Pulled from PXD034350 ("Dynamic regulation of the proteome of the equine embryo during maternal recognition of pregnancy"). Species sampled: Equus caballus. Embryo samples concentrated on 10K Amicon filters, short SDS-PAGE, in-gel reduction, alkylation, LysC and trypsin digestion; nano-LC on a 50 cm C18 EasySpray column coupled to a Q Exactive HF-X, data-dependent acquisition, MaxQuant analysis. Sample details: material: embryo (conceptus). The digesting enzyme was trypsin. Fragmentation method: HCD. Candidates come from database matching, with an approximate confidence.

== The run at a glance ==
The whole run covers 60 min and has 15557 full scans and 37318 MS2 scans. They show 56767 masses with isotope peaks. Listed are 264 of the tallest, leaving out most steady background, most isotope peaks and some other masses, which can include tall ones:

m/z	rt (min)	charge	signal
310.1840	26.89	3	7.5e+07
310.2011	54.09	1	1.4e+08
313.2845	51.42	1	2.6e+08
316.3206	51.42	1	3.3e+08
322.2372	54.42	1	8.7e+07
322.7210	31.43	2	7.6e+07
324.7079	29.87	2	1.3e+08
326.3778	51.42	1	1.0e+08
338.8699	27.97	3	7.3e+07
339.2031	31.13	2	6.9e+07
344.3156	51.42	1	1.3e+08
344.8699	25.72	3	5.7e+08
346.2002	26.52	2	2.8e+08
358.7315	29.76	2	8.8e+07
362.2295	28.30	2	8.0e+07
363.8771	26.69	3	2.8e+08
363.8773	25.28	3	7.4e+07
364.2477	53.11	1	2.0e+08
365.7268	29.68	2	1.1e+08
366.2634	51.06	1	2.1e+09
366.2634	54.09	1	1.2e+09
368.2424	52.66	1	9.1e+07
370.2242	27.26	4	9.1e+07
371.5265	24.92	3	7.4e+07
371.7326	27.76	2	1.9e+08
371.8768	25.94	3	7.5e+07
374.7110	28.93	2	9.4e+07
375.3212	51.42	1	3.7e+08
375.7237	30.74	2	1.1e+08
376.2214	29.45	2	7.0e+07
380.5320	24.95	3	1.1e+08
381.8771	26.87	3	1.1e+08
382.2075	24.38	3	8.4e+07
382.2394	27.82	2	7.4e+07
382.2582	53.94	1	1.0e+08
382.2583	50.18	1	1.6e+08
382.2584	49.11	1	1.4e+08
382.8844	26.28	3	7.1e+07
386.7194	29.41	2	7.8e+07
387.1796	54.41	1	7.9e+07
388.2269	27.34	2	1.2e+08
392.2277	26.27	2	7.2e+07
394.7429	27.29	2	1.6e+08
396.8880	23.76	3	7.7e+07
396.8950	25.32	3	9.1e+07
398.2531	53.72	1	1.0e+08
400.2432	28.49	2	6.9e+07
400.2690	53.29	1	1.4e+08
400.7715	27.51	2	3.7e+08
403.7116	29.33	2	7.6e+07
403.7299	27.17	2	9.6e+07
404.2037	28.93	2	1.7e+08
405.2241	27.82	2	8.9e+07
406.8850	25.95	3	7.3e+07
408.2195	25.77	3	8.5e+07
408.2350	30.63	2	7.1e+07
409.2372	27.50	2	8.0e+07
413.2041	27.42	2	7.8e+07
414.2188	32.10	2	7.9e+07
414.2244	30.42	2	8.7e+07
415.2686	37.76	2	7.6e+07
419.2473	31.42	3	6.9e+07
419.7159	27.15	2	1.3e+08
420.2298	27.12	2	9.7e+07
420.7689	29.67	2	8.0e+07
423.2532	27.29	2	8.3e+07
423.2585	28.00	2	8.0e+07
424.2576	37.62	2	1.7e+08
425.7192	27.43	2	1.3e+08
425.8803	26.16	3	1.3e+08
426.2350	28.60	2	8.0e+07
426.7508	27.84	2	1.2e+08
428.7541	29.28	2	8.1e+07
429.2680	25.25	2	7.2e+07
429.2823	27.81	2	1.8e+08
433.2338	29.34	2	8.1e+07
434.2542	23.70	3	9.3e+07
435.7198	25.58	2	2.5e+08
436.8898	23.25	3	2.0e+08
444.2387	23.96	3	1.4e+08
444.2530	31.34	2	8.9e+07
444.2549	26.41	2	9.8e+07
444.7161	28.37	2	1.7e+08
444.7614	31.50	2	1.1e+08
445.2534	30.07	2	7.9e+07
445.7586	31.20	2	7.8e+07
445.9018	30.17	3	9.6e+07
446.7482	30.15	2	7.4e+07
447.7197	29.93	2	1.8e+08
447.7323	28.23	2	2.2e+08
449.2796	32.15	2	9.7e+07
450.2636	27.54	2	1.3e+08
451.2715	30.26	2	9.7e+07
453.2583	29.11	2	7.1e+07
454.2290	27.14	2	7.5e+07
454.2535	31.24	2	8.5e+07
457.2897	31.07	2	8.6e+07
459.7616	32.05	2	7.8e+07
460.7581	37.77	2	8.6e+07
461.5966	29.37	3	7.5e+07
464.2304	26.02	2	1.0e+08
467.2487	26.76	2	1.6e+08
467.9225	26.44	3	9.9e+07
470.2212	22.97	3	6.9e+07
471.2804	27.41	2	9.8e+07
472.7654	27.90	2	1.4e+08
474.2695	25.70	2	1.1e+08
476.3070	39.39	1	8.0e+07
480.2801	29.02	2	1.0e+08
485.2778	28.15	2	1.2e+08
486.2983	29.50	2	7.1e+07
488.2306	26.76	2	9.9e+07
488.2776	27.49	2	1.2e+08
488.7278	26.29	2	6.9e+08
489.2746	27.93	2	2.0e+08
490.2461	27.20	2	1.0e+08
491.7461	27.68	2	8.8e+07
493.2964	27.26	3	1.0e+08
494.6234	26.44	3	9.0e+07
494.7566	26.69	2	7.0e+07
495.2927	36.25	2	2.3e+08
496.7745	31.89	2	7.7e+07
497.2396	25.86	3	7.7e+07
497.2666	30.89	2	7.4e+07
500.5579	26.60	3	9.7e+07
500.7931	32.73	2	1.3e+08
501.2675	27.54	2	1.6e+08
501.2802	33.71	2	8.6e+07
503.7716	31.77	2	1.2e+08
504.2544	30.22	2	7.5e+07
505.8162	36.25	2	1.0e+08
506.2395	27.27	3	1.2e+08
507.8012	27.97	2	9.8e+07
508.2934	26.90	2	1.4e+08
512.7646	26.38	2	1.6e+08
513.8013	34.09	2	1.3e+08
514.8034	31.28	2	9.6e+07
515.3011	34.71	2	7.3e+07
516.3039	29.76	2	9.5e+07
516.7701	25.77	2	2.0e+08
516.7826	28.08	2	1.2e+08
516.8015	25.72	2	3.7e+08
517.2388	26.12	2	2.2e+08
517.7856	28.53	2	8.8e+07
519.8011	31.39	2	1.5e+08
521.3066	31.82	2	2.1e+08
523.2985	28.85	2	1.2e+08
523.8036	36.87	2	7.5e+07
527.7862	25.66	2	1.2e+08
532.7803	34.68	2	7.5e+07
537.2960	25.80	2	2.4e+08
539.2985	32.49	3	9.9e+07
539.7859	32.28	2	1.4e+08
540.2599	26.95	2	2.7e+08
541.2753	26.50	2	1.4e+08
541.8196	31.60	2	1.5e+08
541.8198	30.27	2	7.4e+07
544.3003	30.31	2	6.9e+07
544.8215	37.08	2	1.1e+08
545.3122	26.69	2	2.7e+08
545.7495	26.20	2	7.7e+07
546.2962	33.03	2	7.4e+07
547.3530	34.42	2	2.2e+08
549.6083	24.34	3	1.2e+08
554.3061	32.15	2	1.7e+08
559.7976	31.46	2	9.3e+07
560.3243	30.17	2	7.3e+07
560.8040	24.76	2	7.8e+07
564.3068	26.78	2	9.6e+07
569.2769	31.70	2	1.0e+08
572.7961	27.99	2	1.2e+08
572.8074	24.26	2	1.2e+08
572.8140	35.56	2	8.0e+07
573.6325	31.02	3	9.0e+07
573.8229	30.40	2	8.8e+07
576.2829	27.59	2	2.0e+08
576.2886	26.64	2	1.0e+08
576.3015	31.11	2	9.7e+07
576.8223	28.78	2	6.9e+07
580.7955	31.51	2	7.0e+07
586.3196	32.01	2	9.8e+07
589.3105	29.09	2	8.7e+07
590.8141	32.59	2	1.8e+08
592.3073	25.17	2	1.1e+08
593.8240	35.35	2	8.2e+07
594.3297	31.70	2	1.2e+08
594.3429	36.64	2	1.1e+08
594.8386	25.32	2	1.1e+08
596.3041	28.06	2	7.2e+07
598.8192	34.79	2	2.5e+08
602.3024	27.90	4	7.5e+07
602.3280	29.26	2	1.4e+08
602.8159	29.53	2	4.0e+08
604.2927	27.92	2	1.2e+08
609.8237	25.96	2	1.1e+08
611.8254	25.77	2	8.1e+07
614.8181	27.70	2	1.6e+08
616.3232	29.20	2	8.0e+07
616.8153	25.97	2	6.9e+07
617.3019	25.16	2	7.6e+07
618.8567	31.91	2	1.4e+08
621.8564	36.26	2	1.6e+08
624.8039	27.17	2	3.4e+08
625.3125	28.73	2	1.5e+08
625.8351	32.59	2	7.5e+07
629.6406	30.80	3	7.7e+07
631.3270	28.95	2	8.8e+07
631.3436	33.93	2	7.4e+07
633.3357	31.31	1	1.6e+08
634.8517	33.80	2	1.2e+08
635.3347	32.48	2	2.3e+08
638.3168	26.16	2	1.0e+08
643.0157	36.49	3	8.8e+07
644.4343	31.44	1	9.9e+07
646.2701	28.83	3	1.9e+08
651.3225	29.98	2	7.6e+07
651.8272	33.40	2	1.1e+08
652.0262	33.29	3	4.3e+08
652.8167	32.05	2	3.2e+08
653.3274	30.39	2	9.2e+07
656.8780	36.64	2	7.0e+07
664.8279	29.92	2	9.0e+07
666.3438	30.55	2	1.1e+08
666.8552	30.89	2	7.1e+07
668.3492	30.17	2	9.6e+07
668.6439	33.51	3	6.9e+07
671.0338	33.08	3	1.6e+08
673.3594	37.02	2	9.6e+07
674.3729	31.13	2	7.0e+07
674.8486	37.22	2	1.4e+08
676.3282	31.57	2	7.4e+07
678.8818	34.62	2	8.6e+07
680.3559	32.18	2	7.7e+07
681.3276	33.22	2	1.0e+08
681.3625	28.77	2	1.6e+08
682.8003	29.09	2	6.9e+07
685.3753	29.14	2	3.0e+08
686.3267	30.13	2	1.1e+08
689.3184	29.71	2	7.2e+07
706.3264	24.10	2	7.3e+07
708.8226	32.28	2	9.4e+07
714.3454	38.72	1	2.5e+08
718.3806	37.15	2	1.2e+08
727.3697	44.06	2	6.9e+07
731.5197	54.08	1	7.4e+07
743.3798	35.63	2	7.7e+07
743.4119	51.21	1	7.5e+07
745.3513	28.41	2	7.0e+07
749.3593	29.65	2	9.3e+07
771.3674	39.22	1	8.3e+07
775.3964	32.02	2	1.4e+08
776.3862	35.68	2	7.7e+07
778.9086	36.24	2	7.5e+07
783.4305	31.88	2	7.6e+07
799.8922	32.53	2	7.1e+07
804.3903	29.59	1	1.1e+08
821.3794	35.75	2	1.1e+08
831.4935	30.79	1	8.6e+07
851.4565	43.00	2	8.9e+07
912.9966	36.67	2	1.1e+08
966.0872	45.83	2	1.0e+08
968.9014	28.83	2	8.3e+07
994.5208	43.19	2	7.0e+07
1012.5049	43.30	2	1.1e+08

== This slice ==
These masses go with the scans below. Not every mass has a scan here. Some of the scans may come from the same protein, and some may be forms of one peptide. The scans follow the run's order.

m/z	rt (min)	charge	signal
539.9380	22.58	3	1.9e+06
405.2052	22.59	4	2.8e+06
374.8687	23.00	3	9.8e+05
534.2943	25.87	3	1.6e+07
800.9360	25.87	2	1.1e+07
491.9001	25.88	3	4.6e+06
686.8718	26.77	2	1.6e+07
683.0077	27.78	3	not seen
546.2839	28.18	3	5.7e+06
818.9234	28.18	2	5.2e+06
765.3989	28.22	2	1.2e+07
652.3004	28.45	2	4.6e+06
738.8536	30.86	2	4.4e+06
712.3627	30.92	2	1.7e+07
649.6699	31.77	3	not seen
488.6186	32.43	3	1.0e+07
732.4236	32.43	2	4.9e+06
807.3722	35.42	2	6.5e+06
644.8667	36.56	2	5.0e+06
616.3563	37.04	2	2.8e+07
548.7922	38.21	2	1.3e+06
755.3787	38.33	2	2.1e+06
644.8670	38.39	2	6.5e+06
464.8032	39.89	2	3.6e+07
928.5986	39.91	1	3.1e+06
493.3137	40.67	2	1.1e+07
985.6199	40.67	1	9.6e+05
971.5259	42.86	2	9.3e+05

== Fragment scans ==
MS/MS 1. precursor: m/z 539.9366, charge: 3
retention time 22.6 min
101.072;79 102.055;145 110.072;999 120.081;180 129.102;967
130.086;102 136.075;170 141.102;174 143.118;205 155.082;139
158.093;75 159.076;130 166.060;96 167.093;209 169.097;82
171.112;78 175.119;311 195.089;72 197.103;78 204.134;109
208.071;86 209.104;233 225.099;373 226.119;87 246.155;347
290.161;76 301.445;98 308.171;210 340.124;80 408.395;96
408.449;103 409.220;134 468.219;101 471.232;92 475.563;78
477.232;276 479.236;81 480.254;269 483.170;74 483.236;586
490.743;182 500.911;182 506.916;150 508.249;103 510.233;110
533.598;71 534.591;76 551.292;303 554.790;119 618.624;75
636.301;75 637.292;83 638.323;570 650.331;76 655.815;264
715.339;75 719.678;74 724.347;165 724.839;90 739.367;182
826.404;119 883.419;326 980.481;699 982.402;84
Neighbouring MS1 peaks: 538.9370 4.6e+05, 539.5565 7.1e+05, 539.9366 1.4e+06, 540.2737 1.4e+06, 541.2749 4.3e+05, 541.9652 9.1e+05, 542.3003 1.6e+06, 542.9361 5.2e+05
Identified fragments: 175.119 y1; 409.220 y3; 480.254 y4; 551.292 y5; 739.367 y7; 826.404 y8; 883.419 y9; 554.790 y11++; 655.815 y13++; 724.347 y14++; 483.236 y14+++; 506.916 y15+++; 171.112 b2; 308.171 b3; 510.233 b5; 638.323 b6; 980.481 b10; 490.743 b10++; 158.093 y1-NH3; 715.339 y14-H2O++; 290.161 b3-H2O; 143.118 a2; 155.082 internal PG; 159.076 internal SA; 197.103 internal HS-CO; 209.104 internal AH; 225.099 internal HS; 340.124 internal HSD; 468.219 internal HSDK; 110.072 imm H; 120.081 imm F
Possible peptides:
1) VAHSDKPGSTSAASFR (almost certain, 99%)
From: Vesicle-associated membrane protein-associated protein A (VAPA, A0A3Q2H6V0)

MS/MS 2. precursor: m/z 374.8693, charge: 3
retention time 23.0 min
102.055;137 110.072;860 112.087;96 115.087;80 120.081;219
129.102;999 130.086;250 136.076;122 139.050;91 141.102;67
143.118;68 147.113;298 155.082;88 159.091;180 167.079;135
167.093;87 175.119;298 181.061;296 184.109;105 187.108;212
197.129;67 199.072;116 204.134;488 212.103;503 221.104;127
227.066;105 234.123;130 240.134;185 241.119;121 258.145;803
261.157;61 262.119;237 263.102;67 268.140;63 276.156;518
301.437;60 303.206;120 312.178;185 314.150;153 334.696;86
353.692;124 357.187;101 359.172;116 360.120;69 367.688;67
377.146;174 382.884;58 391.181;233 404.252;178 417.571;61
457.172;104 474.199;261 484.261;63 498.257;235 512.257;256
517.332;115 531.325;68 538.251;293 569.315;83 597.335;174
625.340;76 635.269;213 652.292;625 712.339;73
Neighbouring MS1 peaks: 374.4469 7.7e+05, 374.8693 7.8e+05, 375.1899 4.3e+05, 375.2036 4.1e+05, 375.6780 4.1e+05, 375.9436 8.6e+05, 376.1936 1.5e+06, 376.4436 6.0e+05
Identified fragments: 175.119 y1; 312.178 y2; 498.257 y3; 512.257 b5; 625.340 b6; 241.119 y3-NH3++; 484.261 a5; 110.072 imm H; 112.087 imm R-NH3; 159.091 imm W
Possible peptides:
1) RPNSGLWHR (highly likely, 95%)
From: Large ribosomal subunit protein uL2m (MRPL2, A0A9L0SFR3)

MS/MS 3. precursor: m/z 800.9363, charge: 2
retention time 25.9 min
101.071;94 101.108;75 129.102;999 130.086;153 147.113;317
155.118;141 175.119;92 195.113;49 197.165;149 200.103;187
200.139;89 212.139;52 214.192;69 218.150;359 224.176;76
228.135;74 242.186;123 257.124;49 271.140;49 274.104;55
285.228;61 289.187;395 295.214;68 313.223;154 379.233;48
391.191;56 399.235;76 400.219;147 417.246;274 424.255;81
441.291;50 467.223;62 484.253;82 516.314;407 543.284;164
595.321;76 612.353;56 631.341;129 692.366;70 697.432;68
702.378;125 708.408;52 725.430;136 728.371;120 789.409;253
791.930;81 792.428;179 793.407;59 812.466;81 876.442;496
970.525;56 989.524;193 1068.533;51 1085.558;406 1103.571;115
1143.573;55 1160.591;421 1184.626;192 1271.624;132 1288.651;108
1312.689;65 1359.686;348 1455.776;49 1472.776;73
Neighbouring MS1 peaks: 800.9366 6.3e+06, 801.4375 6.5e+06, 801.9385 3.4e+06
Identified fragments: 147.113 y1; 218.150 y2; 289.187 y3; 417.246 y4; 516.314 y5; 631.341 y6; 702.378 y7; 789.409 y8; 876.442 y9; 989.524 y10; 1103.571 y11; 1160.591 y12; 1288.651 y13; 1359.686 y14; 1472.776 y15; 242.186 b2; 313.223 b3; 725.430 b7; 812.466 b8; 970.525 b10; 1085.558 b11; 543.284 b11++; 1184.626 b12; 1312.689 b13; 692.366 b14++; 129.102 y1-H2O; 130.086 y1-NH3; 200.139 y2-H2O; 399.235 y4-H2O; 400.219 y4-NH3; 1143.573 y12-NH3; 1271.624 y13-NH3; 728.371 y15-NH3++; 224.176 b2-H2O; 295.214 b3-H2O; 424.255 b4-NH3; 595.321 b6-NH3; 708.408 b7-NH3; 1068.533 b11-NH3; 101.108 a1; 214.192 a2; 285.228 a3; 697.432 a7; 791.930 prec-H2O++; 792.428 prec-NH3++; 200.103 internal AQ; 228.135 internal NL; 257.124 internal AQG; 271.140 internal QAA; 274.104 internal SAD; 101.071 imm Q
Possible peptides:
1) KIAQGNLSSADVQAAK (almost certain, 99%)
From: Ubiquinol-cytochrome c reductase core protein 2 (UQCRC2, A0A3Q2HD59)

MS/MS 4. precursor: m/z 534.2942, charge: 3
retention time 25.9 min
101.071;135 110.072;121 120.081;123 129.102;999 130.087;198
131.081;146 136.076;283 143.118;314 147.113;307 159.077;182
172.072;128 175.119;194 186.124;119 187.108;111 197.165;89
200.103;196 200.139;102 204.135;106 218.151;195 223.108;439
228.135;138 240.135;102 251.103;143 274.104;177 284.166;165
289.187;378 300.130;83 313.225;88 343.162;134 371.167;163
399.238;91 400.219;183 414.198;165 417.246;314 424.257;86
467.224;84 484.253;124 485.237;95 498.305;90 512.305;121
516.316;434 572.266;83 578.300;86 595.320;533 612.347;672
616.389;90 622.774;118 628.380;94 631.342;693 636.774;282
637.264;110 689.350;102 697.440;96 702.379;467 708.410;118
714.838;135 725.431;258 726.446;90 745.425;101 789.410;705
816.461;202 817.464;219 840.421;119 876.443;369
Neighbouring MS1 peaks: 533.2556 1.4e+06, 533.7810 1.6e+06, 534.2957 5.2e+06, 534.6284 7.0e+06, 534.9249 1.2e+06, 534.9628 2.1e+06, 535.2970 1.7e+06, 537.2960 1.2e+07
Same neutral mass as scan 3, in a different charge state and at about the same time. Shared peaks include scan 3's y2, y3, y4, y5, y6, y7, y8 and y9.
Identified fragments: 147.113 y1; 218.151 y2; 289.187 y3; 417.246 y4; 516.316 y5; 631.342 y6; 702.379 y7; 789.410 y8; 876.443 y9; 313.225 b3; 498.305 b5; 612.347 b6; 725.431 b7; 129.102 y1-H2O; 130.087 y1-NH3; 200.139 y2-H2O; 399.238 y4-H2O; 400.219 y4-NH3; 424.257 b4-NH3; 595.320 b6-NH3; 708.410 b7-NH3; 697.440 a7; 131.081 internal SA-CO; 159.077 internal SA; 172.072 internal GN; 200.103 internal AQ; 228.135 internal NL; 274.104 internal SAD; 300.130 internal QGN; 343.162 internal DVQ; 371.167 internal AQGN; 414.198 internal ADVQ; 101.071 imm Q
Possible peptides:
1) KIAQGNLSSADVQAAK (almost certain, 99%)
From: Ubiquinol-cytochrome c reductase core protein 2 (UQCRC2, A0A3Q2HD59)

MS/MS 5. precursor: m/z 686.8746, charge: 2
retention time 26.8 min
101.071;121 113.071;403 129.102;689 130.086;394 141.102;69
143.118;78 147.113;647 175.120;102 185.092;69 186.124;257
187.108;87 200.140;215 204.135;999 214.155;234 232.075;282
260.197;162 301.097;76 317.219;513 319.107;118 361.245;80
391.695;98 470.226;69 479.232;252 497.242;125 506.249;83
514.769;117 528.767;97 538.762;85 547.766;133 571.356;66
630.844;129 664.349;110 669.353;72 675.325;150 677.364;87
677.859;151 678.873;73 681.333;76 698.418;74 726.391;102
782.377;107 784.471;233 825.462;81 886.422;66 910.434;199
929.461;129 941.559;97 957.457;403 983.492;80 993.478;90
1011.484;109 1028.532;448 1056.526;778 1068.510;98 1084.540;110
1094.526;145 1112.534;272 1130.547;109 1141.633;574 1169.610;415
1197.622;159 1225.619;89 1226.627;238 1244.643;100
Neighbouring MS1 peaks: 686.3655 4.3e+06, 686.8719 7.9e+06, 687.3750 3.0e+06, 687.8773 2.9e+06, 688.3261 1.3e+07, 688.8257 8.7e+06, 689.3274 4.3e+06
Identified fragments: 147.113 y1; 204.135 y2; 317.219 y3; 698.418 y7; 941.559 y9; 232.075 b2; 319.107 b3; 675.325 b6; 886.422 b8; 957.457 b9; 479.232 b9++; 1056.526 b10; 528.767 b10++; 1169.610 b11; 1226.627 b12; 129.102 y1-H2O; 130.086 y1-NH3; 186.124 y2-H2O; 187.108 y2-NH3; 301.097 b3-H2O; 470.226 b9-H2O++; 929.461 a9; 1028.532 a10
Possible peptides:
1) [+43.0058]-GMSLSRPNAVIGK (more likely than not, 80%)
From: Beta-1,4-galactosyltransferase (B4GALT1, A0A3Q2HJJ4), if the peptide is right

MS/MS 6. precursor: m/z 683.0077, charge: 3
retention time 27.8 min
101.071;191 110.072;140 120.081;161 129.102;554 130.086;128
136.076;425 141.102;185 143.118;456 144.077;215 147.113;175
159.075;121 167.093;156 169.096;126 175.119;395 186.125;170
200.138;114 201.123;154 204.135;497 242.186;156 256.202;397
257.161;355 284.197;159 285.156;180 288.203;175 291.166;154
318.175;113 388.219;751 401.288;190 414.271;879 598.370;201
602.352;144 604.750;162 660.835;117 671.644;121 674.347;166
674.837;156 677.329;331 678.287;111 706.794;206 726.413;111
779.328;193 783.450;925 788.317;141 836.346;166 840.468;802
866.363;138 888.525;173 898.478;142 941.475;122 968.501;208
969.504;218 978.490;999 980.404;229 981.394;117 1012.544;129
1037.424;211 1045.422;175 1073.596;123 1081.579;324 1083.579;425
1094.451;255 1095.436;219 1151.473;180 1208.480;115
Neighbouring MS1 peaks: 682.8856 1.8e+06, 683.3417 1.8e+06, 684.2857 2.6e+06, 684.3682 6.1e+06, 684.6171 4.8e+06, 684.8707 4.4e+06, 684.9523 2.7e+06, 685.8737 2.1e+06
Identified fragments: 175.119 y1; 288.203 y2; 401.288 y3; 783.450 y6; 840.468 y7; 779.328 b7; 866.363 b8; 980.404 b9; 1094.451 b10; 101.071 a2; 677.329 prec-NH3+++; 285.156 internal NLG; 110.072 imm H; 136.076 imm Y
Possible peptides:
1) AGSRYEDSNNLGTSH[+57.0215]LLR (more likely than not, 70%)
From: Ubiquinol-cytochrome c reductase core protein 2 (UQCRC2, A0A3Q2HD59), if the peptide is right

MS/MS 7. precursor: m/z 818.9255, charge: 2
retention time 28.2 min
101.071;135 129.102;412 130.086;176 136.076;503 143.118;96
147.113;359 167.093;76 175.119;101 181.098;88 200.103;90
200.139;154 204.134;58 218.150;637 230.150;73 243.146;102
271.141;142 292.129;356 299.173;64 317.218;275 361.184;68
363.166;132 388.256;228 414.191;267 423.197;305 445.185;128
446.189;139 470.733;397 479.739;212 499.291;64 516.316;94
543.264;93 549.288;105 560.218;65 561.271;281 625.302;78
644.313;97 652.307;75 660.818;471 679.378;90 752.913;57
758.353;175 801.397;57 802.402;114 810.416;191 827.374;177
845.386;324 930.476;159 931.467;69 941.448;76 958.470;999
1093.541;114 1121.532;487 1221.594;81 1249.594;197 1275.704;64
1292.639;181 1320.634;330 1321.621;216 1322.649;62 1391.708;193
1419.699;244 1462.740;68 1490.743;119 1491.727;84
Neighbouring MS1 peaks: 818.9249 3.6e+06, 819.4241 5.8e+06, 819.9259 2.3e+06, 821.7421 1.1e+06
Identified fragments: 147.113 y1; 218.150 y2; 317.218 y3; 388.256 y4; 516.316 y5; 679.378 y6; 543.264 b5; 644.313 b6; 758.353 b7; 845.386 b8; 423.197 b8++; 958.470 b9; 479.739 b9++; 1121.532 b10; 561.271 b10++; 1249.594 b11; 625.302 b11++; 1320.634 b12; 660.818 b12++; 1419.699 b13; 1490.743 b14; 129.102 y1-H2O; 130.086 y1-NH3; 200.139 y2-H2O; 499.291 y5-NH3; 827.374 b8-H2O; 414.191 b8-H2O++; 941.448 b9-NH3; 470.733 b9-H2O++; 652.307 b12-NH3++; 930.476 a9; 1093.541 a10; 1221.594 a11; 1292.639 a12; 1391.708 a13; 1462.740 a14; 810.416 prec-NH3++; 200.103 internal QA; 292.129 internal YQ; 299.173 internal QAV; 363.166 internal YQA; 101.071 imm Q; 136.076 imm Y
Possible peptides:
1) [+57.0215]-RGSNATNSLYQAVAK (less likely, 30%)
From: Ubiquinol-cytochrome c reductase core protein 2 (UQCRC2, A0A3Q2HD59), if the peptide is right

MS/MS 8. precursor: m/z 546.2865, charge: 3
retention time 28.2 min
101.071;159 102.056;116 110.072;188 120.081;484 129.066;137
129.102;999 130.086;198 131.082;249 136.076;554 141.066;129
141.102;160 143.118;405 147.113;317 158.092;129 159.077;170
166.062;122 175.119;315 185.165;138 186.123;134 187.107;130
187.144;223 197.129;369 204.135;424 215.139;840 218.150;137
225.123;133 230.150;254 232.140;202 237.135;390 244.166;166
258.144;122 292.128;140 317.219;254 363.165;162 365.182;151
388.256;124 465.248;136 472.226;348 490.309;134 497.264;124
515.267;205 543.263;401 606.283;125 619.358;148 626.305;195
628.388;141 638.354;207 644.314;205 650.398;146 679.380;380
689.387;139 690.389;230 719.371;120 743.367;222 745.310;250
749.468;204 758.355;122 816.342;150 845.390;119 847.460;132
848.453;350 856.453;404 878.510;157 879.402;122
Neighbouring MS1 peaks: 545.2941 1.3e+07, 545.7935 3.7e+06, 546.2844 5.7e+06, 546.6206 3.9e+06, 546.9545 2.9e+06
Identified fragments: 147.113 y1; 218.150 y2; 317.219 y3; 388.256 y4; 679.380 y6; 472.226 b4; 543.263 b5; 644.314 b6; 758.355 b7; 845.390 b8; 129.102 y1-H2O; 130.086 y1-NH3; 626.305 b6-H2O; 515.267 a5; 363.165 internal YQA; 101.071 imm Q; 136.076 imm Y
Possible peptides:
1) [+57.0215]-RGSNATNSLYQAVAK (about even, 60%)
From: Ubiquinol-cytochrome c reductase core protein 2 (UQCRC2, A0A3Q2HD59), if the peptide is right

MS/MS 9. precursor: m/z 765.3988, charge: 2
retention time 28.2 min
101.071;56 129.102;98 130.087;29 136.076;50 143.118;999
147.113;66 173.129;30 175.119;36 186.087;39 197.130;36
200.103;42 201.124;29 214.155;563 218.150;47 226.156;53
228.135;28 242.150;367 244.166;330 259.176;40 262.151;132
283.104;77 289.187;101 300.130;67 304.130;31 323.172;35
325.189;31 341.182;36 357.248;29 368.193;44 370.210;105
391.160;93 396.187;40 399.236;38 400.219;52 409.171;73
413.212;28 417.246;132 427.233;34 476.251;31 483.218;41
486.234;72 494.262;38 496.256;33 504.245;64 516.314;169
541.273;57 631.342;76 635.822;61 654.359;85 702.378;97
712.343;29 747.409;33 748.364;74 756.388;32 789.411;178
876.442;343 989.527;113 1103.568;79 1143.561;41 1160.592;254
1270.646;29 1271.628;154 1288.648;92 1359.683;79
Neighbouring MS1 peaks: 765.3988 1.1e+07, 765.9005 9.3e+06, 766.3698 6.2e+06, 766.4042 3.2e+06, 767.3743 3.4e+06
Relative to scan 3, the neutral mass is about 71.07 Da lighter. Recurring here: that scan's y7, y8, y9, y10, y11, y12, y13 and y14. Shifted by that mass: that scan's b3 to 242.150 (b2 here), b7 to 654.359 (b6 here).
Identified fragments: 147.113 y1; 218.150 y2; 289.187 y3; 417.246 y4; 516.314 y5; 631.342 y6; 702.378 y7; 789.411 y8; 876.442 y9; 989.527 y10; 1103.568 y11; 1160.592 y12; 1288.648 y13; 1359.683 y14; 242.150 b2; 370.210 b3; 427.233 b4; 541.273 b5; 654.359 b6; 129.102 y1-H2O; 130.087 y1-NH3; 201.124 y2-NH3; 399.236 y4-H2O; 400.219 y4-NH3; 1143.561 y12-NH3; 1270.646 y13-H2O; 1271.628 y13-NH3; 635.822 y13-H2O++; 143.118 a1; 214.155 a2; 756.388 prec-H2O++; 186.087 internal QG; 200.103 internal AQ; 228.135 internal NL; 300.130 internal QGN; 413.212 internal QGNL; 101.071 imm Q
Possible peptides:
1) [+57.0215]-IAQGNLSSADVQAAK (highly likely, 85%)
From: Ubiquinol-cytochrome c reductase core protein 2 (UQCRC2, A0A3Q2HD59)

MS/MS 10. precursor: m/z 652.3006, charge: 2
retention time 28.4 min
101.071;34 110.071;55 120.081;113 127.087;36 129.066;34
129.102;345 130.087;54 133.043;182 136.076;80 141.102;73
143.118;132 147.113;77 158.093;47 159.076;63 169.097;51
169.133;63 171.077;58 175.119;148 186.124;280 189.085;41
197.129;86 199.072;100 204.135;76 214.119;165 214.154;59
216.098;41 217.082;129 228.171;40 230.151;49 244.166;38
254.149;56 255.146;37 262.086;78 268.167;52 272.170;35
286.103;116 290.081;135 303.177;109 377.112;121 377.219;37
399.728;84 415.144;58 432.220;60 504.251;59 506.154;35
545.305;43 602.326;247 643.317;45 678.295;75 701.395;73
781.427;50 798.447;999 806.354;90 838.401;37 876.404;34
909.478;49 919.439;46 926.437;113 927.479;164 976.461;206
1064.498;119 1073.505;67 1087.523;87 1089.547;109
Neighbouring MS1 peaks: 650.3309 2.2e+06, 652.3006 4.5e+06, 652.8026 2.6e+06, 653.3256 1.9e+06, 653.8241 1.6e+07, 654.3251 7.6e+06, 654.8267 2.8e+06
Identified fragments: 175.119 y1; 303.177 y2; 432.220 y3; 545.305 y4; 602.326 y5; 701.395 y6; 798.447 y7; 399.728 y7++; 1087.523 y9; 217.082 b2; 377.112 b3; 506.154 b4; 158.093 y1-NH3; 781.427 y7-NH3; 909.478 y8-H2O; 199.072 b2-H2O; 189.085 a2; 254.149 internal PVG; 101.071 imm Q; 133.043 imm C(cam)
Possible peptides:
1) TDC[+57.0215]EPVGLEQR (almost certain, 99%)
From: Scaffold attachment factor B (SAFB, F6ZF77)

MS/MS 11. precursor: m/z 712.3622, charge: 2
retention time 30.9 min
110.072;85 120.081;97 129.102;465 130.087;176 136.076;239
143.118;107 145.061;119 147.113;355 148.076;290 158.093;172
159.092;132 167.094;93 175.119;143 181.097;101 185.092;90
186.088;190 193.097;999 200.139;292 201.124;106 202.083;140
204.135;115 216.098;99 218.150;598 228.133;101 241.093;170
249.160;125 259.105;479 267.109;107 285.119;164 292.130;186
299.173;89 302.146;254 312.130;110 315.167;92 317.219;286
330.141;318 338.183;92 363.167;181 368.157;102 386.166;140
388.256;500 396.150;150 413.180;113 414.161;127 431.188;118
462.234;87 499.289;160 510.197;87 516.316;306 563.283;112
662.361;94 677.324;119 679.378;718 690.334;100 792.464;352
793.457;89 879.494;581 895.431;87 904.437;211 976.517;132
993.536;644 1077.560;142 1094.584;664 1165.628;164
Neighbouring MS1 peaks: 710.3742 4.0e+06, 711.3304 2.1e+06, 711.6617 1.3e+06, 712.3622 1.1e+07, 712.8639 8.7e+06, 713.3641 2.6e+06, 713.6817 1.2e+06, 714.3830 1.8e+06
Identified fragments: 147.113 y1; 218.150 y2; 317.219 y3; 388.256 y4; 516.316 y5; 679.378 y6; 792.464 y7; 879.494 y8; 993.536 y9; 1094.584 y10; 1165.628 y11; 145.061 b2; 259.105 b3; 330.141 b4; 431.188 b5; 129.102 y1-H2O; 130.087 y1-NH3; 200.139 y2-H2O; 201.124 y2-NH3; 499.289 y5-NH3; 976.517 y9-NH3; 1077.560 y10-NH3; 241.093 b3-H2O; 312.130 b4-H2O; 413.180 b5-H2O; 414.161 b5-NH3; 302.146 a4; 158.093 internal NA-CO; 186.088 internal NA; 202.083 internal SN; 216.098 internal TN; 292.130 internal YQ; 299.173 internal QAV; 315.167 internal NSL; 363.167 internal YQA; 462.234 internal YQAV; 136.076 imm Y
Possible peptides:
1) GSNATNSLYQAVAK (almost certain, 99%)
From: Ubiquinol-cytochrome c reductase core protein 2 (UQCRC2, A0A3Q2HD59)

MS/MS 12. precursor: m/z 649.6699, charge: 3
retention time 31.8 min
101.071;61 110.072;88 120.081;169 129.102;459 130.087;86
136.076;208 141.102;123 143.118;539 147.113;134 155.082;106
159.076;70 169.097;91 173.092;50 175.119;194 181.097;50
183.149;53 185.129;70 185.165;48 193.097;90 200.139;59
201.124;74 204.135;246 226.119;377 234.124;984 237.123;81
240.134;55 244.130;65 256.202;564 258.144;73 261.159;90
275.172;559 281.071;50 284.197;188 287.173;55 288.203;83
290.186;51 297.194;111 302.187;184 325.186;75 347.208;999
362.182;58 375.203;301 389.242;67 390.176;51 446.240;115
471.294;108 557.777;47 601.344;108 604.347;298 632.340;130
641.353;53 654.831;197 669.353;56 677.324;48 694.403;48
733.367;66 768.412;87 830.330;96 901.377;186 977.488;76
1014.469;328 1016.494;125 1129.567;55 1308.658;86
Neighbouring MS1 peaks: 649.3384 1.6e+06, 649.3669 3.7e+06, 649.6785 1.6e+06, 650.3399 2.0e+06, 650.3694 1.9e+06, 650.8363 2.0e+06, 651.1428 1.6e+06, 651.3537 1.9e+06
Identified fragments: 147.113 y1; 977.488 y8; 557.777 y9++; 1308.658 y11; 654.831 y11++; 173.092 b2; 244.130 b3; 129.102 y1-H2O; 130.087 y1-NH3; 155.082 b2-H2O; 226.119 b3-H2O; 101.071 imm Q; 110.072 imm H; 120.081 imm F
Possible peptides:
1) ATAAPAGVPPHPQDLEFTK (highly likely, 90%)
From: Ubiquinol-cytochrome c reductase core protein 2 (UQCRC2, A0A3Q2HD59)

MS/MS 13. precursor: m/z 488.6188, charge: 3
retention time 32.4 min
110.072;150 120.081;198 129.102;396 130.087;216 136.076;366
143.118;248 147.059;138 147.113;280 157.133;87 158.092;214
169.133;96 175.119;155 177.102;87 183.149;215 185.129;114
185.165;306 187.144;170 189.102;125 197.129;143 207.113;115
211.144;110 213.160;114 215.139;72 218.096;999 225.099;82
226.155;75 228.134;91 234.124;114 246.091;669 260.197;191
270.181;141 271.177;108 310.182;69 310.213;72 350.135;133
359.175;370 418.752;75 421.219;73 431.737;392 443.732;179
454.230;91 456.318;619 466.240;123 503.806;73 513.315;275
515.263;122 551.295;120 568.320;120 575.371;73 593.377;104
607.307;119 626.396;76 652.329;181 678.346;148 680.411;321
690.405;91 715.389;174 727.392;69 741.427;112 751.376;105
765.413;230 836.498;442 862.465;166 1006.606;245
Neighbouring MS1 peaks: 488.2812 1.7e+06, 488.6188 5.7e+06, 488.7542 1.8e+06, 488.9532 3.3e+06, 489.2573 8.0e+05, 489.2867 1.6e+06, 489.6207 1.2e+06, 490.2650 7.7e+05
Identified fragments: 147.113 y1; 260.197 y2; 456.318 y4; 593.377 y5; 680.411 y6; 836.498 y8; 418.752 y8++; 1006.606 y10; 503.806 y10++; 246.091 b2; 359.175 b3; 515.263 b5; 129.102 y1-H2O; 130.087 y1-NH3; 147.059 a1; 218.096 a2; 157.133 internal AL-CO; 169.133 internal PV-CO; 185.129 internal AL; 185.165 internal LV-CO; 197.129 internal PV; 213.160 internal LV; 225.099 internal SH; 228.134 internal GLG; 270.181 internal LVG; 310.213 internal PVL; 421.219 internal VSHP; 110.072 imm H
Possible peptides:
1) [+43.0058]-MALVGLGVSHPVLK (highly likely, 85%)
From: Ubiquinol-cytochrome c reductase core protein 2 (UQCRC2, A0A3Q2HD59)

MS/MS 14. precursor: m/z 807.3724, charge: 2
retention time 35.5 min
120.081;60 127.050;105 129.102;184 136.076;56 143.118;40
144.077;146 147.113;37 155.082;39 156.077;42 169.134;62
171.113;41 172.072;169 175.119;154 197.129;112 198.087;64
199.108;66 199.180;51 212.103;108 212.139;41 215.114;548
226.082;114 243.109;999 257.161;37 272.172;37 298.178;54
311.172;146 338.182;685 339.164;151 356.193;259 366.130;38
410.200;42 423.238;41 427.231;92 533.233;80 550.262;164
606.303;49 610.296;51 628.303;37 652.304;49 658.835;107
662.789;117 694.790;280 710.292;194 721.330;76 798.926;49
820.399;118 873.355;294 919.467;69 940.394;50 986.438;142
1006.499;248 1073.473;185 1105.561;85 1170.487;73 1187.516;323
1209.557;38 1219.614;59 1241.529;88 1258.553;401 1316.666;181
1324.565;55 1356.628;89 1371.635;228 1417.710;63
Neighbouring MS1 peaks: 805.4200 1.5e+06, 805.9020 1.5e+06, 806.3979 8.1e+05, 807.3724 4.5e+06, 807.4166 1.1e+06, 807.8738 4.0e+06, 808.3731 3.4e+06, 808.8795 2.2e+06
Identified fragments: 175.119 y1; 338.182 y2; 550.262 y4; 710.292 y5; 873.355 y6; 986.438 y7; 1073.473 y8; 1187.516 y9; 1258.553 y10; 1371.635 y11; 172.072 b1; 243.109 b2; 356.193 b3; 427.231 b4; 628.303 b6; 533.233 y4-NH3; 1170.487 y9-NH3; 1241.529 y10-NH3; 226.082 b2-NH3; 339.164 b3-NH3; 410.200 b4-NH3; 610.296 b6-H2O; 144.077 a1; 215.114 a2; 136.076 imm Y
Possible peptides:
1) [+57.0215]-NALANSLYC[+57.0215]PDYR (highly likely, 85%)
From: Ubiquinol-cytochrome c reductase core protein 2 (UQCRC2, A0A3Q2HD59)

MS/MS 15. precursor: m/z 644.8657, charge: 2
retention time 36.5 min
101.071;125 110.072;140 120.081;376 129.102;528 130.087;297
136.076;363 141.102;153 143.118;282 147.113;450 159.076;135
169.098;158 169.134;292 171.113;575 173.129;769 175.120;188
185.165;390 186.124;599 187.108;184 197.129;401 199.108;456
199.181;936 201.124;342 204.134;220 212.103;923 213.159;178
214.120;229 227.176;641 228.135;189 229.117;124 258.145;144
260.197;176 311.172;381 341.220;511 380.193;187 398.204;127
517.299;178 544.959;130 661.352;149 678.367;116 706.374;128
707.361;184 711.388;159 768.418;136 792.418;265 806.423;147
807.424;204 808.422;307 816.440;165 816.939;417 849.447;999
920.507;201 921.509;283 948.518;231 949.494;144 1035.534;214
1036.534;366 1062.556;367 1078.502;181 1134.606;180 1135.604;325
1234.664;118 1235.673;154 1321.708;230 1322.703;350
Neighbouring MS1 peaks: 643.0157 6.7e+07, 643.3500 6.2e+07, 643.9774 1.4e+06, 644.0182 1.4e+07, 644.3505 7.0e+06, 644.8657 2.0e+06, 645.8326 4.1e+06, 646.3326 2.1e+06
Identified fragments: 147.113 y1; 260.197 y2; 517.299 y4; 792.418 y6; 849.447 y7; 948.518 y8; 1062.556 y9; 227.176 b2; 341.220 b3; 129.102 y1-H2O; 130.087 y1-NH3; 199.181 a2; 101.071 imm Q; 120.081 imm F
Possible peptides:
1) LLNVGFQE[+57.0215]ALK (more likely than not, 75%)
From: Beta-1,4-galactosyltransferase (B4GALT1, A0A3Q2HJJ4), if the peptide is right

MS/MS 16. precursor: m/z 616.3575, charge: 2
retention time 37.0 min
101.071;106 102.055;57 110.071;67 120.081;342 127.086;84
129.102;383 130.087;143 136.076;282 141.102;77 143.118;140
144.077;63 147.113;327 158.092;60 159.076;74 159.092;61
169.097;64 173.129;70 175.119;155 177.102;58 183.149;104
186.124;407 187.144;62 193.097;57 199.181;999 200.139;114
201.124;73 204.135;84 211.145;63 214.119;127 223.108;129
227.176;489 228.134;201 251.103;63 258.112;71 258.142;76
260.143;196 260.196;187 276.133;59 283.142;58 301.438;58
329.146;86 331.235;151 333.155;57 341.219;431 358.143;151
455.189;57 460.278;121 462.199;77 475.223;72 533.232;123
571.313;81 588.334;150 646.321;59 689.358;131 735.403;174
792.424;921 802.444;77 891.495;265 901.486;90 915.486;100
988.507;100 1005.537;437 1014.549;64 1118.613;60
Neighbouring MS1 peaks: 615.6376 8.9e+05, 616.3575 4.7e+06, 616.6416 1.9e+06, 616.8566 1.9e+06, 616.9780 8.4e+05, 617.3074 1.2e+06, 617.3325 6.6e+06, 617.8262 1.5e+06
Identified fragments: 147.113 y1; 260.196 y2; 331.235 y3; 460.278 y4; 588.334 y5; 735.403 y6; 792.424 y7; 891.495 y8; 1005.537 y9; 1118.613 y10; 227.176 b2; 341.219 b3; 901.486 b8; 129.102 y1-H2O; 130.087 y1-NH3; 571.313 y5-NH3; 988.507 y9-NH3; 199.181 a2; 186.124 internal NV-CO; 200.139 internal LN-CO; 214.119 internal NV; 228.134 internal LN; 276.133 internal FQ; 329.146 internal QEA; 333.155 internal GFQ; 462.199 internal GFQE; 101.071 imm Q; 102.055 imm E; 120.081 imm F
Possible peptides:
1) LLNVGFQEALK (almost certain, 99%)
From: Beta-1,4-galactosyltransferase (B4GALT1, A0A3Q2HJJ4)

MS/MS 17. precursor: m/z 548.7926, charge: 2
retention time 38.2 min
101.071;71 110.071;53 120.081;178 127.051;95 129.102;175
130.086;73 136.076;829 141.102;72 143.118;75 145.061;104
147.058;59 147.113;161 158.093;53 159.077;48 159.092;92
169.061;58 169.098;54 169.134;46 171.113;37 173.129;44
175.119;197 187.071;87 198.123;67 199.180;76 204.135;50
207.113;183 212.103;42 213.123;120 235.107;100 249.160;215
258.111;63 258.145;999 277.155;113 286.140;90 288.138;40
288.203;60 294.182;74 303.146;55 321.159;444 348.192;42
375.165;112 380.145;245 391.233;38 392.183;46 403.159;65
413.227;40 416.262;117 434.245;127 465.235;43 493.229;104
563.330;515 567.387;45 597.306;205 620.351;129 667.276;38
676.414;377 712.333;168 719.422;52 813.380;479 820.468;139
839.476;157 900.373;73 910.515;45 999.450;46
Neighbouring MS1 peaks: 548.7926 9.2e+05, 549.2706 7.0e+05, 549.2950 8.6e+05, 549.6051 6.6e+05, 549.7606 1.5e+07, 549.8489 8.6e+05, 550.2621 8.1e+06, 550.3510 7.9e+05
Identified fragments: 175.119 y1; 288.203 y2; 416.262 y3; 563.330 y4; 676.414 y5; 839.476 y6; 910.515 y7; 187.071 b2; 258.111 b3; 158.093 y1-NH3; 169.061 b2-H2O; 403.159 b4-H2O; 159.077 a2; 348.192 internal AYL; 101.071 imm Q; 120.081 imm F; 136.076 imm Y
Possible peptides:
1) EGAYLFQLR (almost certain, 99%)
From: Kunitz-type protease inhibitor 1 (SPINT1, A0A3Q2H2E8)

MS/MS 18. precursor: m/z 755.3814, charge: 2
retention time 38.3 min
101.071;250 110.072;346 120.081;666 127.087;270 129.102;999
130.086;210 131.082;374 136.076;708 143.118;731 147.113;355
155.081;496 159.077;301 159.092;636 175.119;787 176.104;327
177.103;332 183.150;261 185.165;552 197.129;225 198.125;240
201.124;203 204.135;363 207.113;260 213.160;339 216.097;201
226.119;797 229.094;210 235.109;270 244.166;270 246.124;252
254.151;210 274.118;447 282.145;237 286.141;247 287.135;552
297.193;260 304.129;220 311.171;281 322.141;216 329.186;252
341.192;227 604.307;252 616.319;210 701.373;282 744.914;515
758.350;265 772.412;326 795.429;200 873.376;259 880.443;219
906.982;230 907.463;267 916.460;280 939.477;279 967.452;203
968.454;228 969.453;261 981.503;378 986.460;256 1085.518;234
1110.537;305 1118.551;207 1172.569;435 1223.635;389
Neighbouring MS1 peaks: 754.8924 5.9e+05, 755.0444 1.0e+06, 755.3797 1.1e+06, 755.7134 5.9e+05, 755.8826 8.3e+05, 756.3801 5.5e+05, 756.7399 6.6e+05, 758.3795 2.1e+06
Identified fragments: 175.119 y1; 604.307 y5; 880.443 y7; 981.503 y8; 1110.537 y9; 1223.635 y10; 159.077 b1; 287.135 b2; 131.082 a1; 101.071 imm Q; 136.076 imm Y
Possible peptides:
1) [+57.0215]-TQLETYISNLDR (more likely than not, 80%)
From: POC1 centriolar protein homolog B (GALNT4, A0A9L0TR71), if the peptide is right

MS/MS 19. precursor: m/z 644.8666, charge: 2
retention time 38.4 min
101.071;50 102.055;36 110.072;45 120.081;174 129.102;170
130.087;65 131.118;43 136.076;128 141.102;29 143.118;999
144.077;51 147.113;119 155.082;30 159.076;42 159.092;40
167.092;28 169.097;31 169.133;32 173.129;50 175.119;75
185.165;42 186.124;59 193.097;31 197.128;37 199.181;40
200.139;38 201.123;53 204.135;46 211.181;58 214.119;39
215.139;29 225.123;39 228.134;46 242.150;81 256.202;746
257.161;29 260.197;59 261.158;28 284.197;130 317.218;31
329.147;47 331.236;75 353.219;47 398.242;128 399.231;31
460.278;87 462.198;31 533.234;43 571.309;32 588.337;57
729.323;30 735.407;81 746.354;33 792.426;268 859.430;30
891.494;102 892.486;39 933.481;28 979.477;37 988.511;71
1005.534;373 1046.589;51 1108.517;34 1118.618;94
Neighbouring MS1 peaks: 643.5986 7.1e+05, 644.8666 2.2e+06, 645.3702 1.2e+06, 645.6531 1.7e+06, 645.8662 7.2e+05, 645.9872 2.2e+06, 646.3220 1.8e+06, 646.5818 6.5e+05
Against scan 16, this peptide measures about 57.02 Da heavier. The peaks in common include that scan's y3, y4, y5, y6, y7, y8, y9 and y10. Moved by the same mass: that scan's b2 to 284.197, b3 to 398.242.
Identified fragments: 147.113 y1; 260.197 y2; 331.236 y3; 460.278 y4; 588.337 y5; 735.407 y6; 792.426 y7; 891.494 y8; 1005.534 y9; 1118.618 y10; 284.197 b2; 398.242 b3; 129.102 y1-H2O; 130.087 y1-NH3; 571.309 y5-NH3; 988.511 y9-NH3; 143.118 a1; 256.202 a2; 186.124 internal NV-CO; 200.139 internal LN-CO; 214.119 internal NV; 228.134 internal LN; 329.147 internal QEA; 462.198 internal GFQE; 101.071 imm Q; 102.055 imm E; 120.081 imm F
Possible peptides:
1) [+57.0215]-LLNVGFQEALK (more likely than not, 80%)
From: Beta-1,4-galactosyltransferase (B4GALT1, A0A3Q2HJJ4), if the peptide is right

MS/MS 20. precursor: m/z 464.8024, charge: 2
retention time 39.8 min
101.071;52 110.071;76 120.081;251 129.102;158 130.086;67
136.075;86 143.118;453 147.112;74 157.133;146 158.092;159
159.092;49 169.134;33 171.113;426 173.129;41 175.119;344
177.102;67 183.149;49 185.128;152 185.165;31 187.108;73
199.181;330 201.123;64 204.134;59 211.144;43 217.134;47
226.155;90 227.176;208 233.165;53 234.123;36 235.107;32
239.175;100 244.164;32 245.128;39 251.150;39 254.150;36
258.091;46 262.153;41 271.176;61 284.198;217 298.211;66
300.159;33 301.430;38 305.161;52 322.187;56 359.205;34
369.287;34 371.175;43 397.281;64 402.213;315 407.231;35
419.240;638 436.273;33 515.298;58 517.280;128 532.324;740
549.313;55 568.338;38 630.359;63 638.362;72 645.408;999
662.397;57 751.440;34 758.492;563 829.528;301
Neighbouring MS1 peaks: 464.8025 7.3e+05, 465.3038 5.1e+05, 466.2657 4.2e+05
Identified fragments: 175.119 y1; 322.187 y2; 419.240 y3; 532.324 y4; 645.408 y5; 758.492 y6; 829.528 y7; 171.113 b2; 284.198 b3; 397.281 b4; 158.092 y1-NH3; 305.161 y2-NH3; 402.213 y3-NH3; 515.298 y4-NH3; 143.118 a2; 369.287 a4; 157.133 internal AI-CO; 183.149 internal IP-CO; 185.128 internal AI; 199.181 internal II-CO; 211.144 internal IP; 217.134 internal PF-CO; 227.176 internal II; 245.128 internal PF; 298.211 internal AII; 120.081 imm F
Possible peptides:
1) VAIIIPFR (almost certain, 98%)
From: Beta-1,4-galactosyltransferase (B4GALT1, A0A3Q2HJJ4)

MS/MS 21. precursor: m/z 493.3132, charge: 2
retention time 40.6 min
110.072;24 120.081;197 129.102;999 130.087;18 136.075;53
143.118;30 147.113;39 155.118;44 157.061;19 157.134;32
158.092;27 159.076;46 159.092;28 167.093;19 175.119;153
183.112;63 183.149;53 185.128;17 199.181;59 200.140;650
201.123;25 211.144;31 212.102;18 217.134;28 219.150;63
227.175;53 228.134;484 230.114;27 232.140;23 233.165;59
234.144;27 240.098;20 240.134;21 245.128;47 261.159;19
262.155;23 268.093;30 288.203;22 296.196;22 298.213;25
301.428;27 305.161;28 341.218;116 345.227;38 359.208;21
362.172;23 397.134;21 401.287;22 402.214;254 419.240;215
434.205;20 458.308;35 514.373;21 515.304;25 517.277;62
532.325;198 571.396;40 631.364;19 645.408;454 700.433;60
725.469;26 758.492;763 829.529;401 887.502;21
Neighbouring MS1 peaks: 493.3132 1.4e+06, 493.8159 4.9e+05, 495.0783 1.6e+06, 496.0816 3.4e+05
Relative to scan 20, this peptide measures about 57.02 Da heavier. Shared peaks include that scan's y1, y3, y4, y5, y6 and y7. Shifted by that mass: scan 20's b2 to 228.134, b3 to 341.218.
Identified fragments: 175.119 y1; 419.240 y3; 532.325 y4; 645.408 y5; 758.492 y6; 829.529 y7; 228.134 b2; 341.218 b3; 158.092 y1-NH3; 305.161 y2-NH3; 402.214 y3-NH3; 129.102 a1; 200.140 a2; 157.134 internal AI-CO; 183.149 internal IP-CO; 185.128 internal AI; 199.181 internal II-CO; 211.144 internal IP; 217.134 internal PF-CO; 227.175 internal II; 245.128 internal PF; 298.213 internal AII; 120.081 imm F
Possible peptides:
1) [+57.0215]-VAIIIPFR (highly likely, 85%)
From: Beta-1,4-galactosyltransferase (B4GALT1, A0A3Q2HJJ4)

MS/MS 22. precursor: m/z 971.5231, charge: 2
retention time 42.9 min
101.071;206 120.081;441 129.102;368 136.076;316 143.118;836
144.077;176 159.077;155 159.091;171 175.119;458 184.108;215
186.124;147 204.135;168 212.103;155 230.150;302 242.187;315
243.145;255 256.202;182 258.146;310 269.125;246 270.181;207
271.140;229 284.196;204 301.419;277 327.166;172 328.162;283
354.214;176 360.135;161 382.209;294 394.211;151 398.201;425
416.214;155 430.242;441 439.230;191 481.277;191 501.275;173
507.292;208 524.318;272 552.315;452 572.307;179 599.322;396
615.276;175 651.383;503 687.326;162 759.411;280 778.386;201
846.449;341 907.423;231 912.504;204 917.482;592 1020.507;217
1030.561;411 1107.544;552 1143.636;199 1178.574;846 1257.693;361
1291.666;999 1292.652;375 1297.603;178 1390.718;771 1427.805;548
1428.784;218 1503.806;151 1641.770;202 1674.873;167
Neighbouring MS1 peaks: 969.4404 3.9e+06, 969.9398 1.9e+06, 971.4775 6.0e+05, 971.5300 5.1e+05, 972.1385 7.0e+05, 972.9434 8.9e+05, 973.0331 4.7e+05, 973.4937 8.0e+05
Identified fragments: 175.119 y1; 430.242 y4; 501.275 y5; 778.386 y7; 907.423 y8; 1020.507 y9; 1107.544 y10; 1178.574 y11; 1291.666 y12; 1390.718 y13; 1503.806 y14; 1674.873 y16; 382.209 b3; 439.230 b4; 552.315 b5; 651.383 b6; 143.118 a1; 354.214 a3; 524.318 a5; 159.077 internal AS; 184.108 internal PN-CO; 212.103 internal PN; 269.125 internal PNG; 270.181 internal GLV; 284.196 internal VIA; 327.166 internal APAS; 481.277 internal PNGLV; 136.076 imm Y
Possible peptides:
1) [+57.0215]-LPNGLVIASLENYAPASR (more likely than not, 75%)
From: Ubiquinol-cytochrome c reductase core protein 2 (UQCRC2, A0A3Q2HD59), if the peptide is right

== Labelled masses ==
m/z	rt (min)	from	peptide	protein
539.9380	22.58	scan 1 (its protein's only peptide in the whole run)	VAHSDKPGSTSAASFR	VAPA (rests on one peptide)
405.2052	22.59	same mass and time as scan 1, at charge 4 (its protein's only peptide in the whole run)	VAHSDKPGSTSAASFR	VAPA (rests on one peptide)
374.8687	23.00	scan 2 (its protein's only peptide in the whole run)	RPNSGLWHR	MRPL2 (rests on one peptide)
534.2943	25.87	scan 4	KIAQGNLSSADVQAAK	UQCRC2
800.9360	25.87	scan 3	KIAQGNLSSADVQAAK	UQCRC2
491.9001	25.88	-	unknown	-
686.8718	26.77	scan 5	[+43.0058]-GMSLSRPNAVIGK (uncertain)	B4GALT1, if the peptide is right
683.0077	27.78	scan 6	AGSRYEDSNNLGTSH[+57.0215]LLR (uncertain)	UQCRC2, if the peptide is right
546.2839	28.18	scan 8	[+57.0215]-RGSNATNSLYQAVAK (uncertain)	UQCRC2, if the peptide is right
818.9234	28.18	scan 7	[+57.0215]-RGSNATNSLYQAVAK (only a guess)	UQCRC2, if the peptide is right
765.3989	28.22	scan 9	[+57.0215]-IAQGNLSSADVQAAK	UQCRC2
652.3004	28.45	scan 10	TDC[+57.0215]EPVGLEQR	SAFB
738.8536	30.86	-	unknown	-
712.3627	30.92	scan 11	GSNATNSLYQAVAK	UQCRC2
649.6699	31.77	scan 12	ATAAPAGVPPHPQDLEFTK	UQCRC2
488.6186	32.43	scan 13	[+43.0058]-MALVGLGVSHPVLK	UQCRC2
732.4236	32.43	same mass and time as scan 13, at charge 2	[+43.0058]-MALVGLGVSHPVLK	UQCRC2
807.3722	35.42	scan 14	[+57.0215]-NALANSLYC[+57.0215]PDYR	UQCRC2
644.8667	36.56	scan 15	LLNVGFQE[+57.0215]ALK (uncertain)	B4GALT1, if the peptide is right
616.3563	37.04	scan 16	LLNVGFQEALK	B4GALT1
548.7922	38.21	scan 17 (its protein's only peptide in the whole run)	EGAYLFQLR	SPINT1 (rests on one peptide)
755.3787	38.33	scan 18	[+57.0215]-TQLETYISNLDR (uncertain)	GALNT4, if the peptide is right
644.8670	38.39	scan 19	[+57.0215]-LLNVGFQEALK (uncertain)	B4GALT1, if the peptide is right
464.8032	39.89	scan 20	VAIIIPFR	B4GALT1
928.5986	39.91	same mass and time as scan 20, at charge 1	VAIIIPFR	B4GALT1
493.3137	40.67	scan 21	[+57.0215]-VAIIIPFR	B4GALT1
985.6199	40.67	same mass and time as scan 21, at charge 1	[+57.0215]-VAIIIPFR	B4GALT1
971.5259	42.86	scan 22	[+57.0215]-LPNGLVIASLENYAPASR (uncertain)	UQCRC2, if the peptide is right

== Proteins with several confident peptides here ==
- Scans 3, 4, 9, 11, 12, 13 and 14: 6 peptides of Ubiquinol-cytochrome c reductase core protein 2 (UQCRC2, A0A3Q2HD59). These scans cover residues 24-42, 184-196, 218-231, 302-315 and 360-375 of its 459 residues. Scans 6, 7, 8 and 22 may belong here too.
- Scans 16, 20 and 21: 2 peptides of Beta-1,4-galactosyltransferase (B4GALT1, A0A3Q2HJJ4). These scans cover residues 178-185 and 281-291 of its 452 residues. Scans 5, 15 and 19 may belong here too.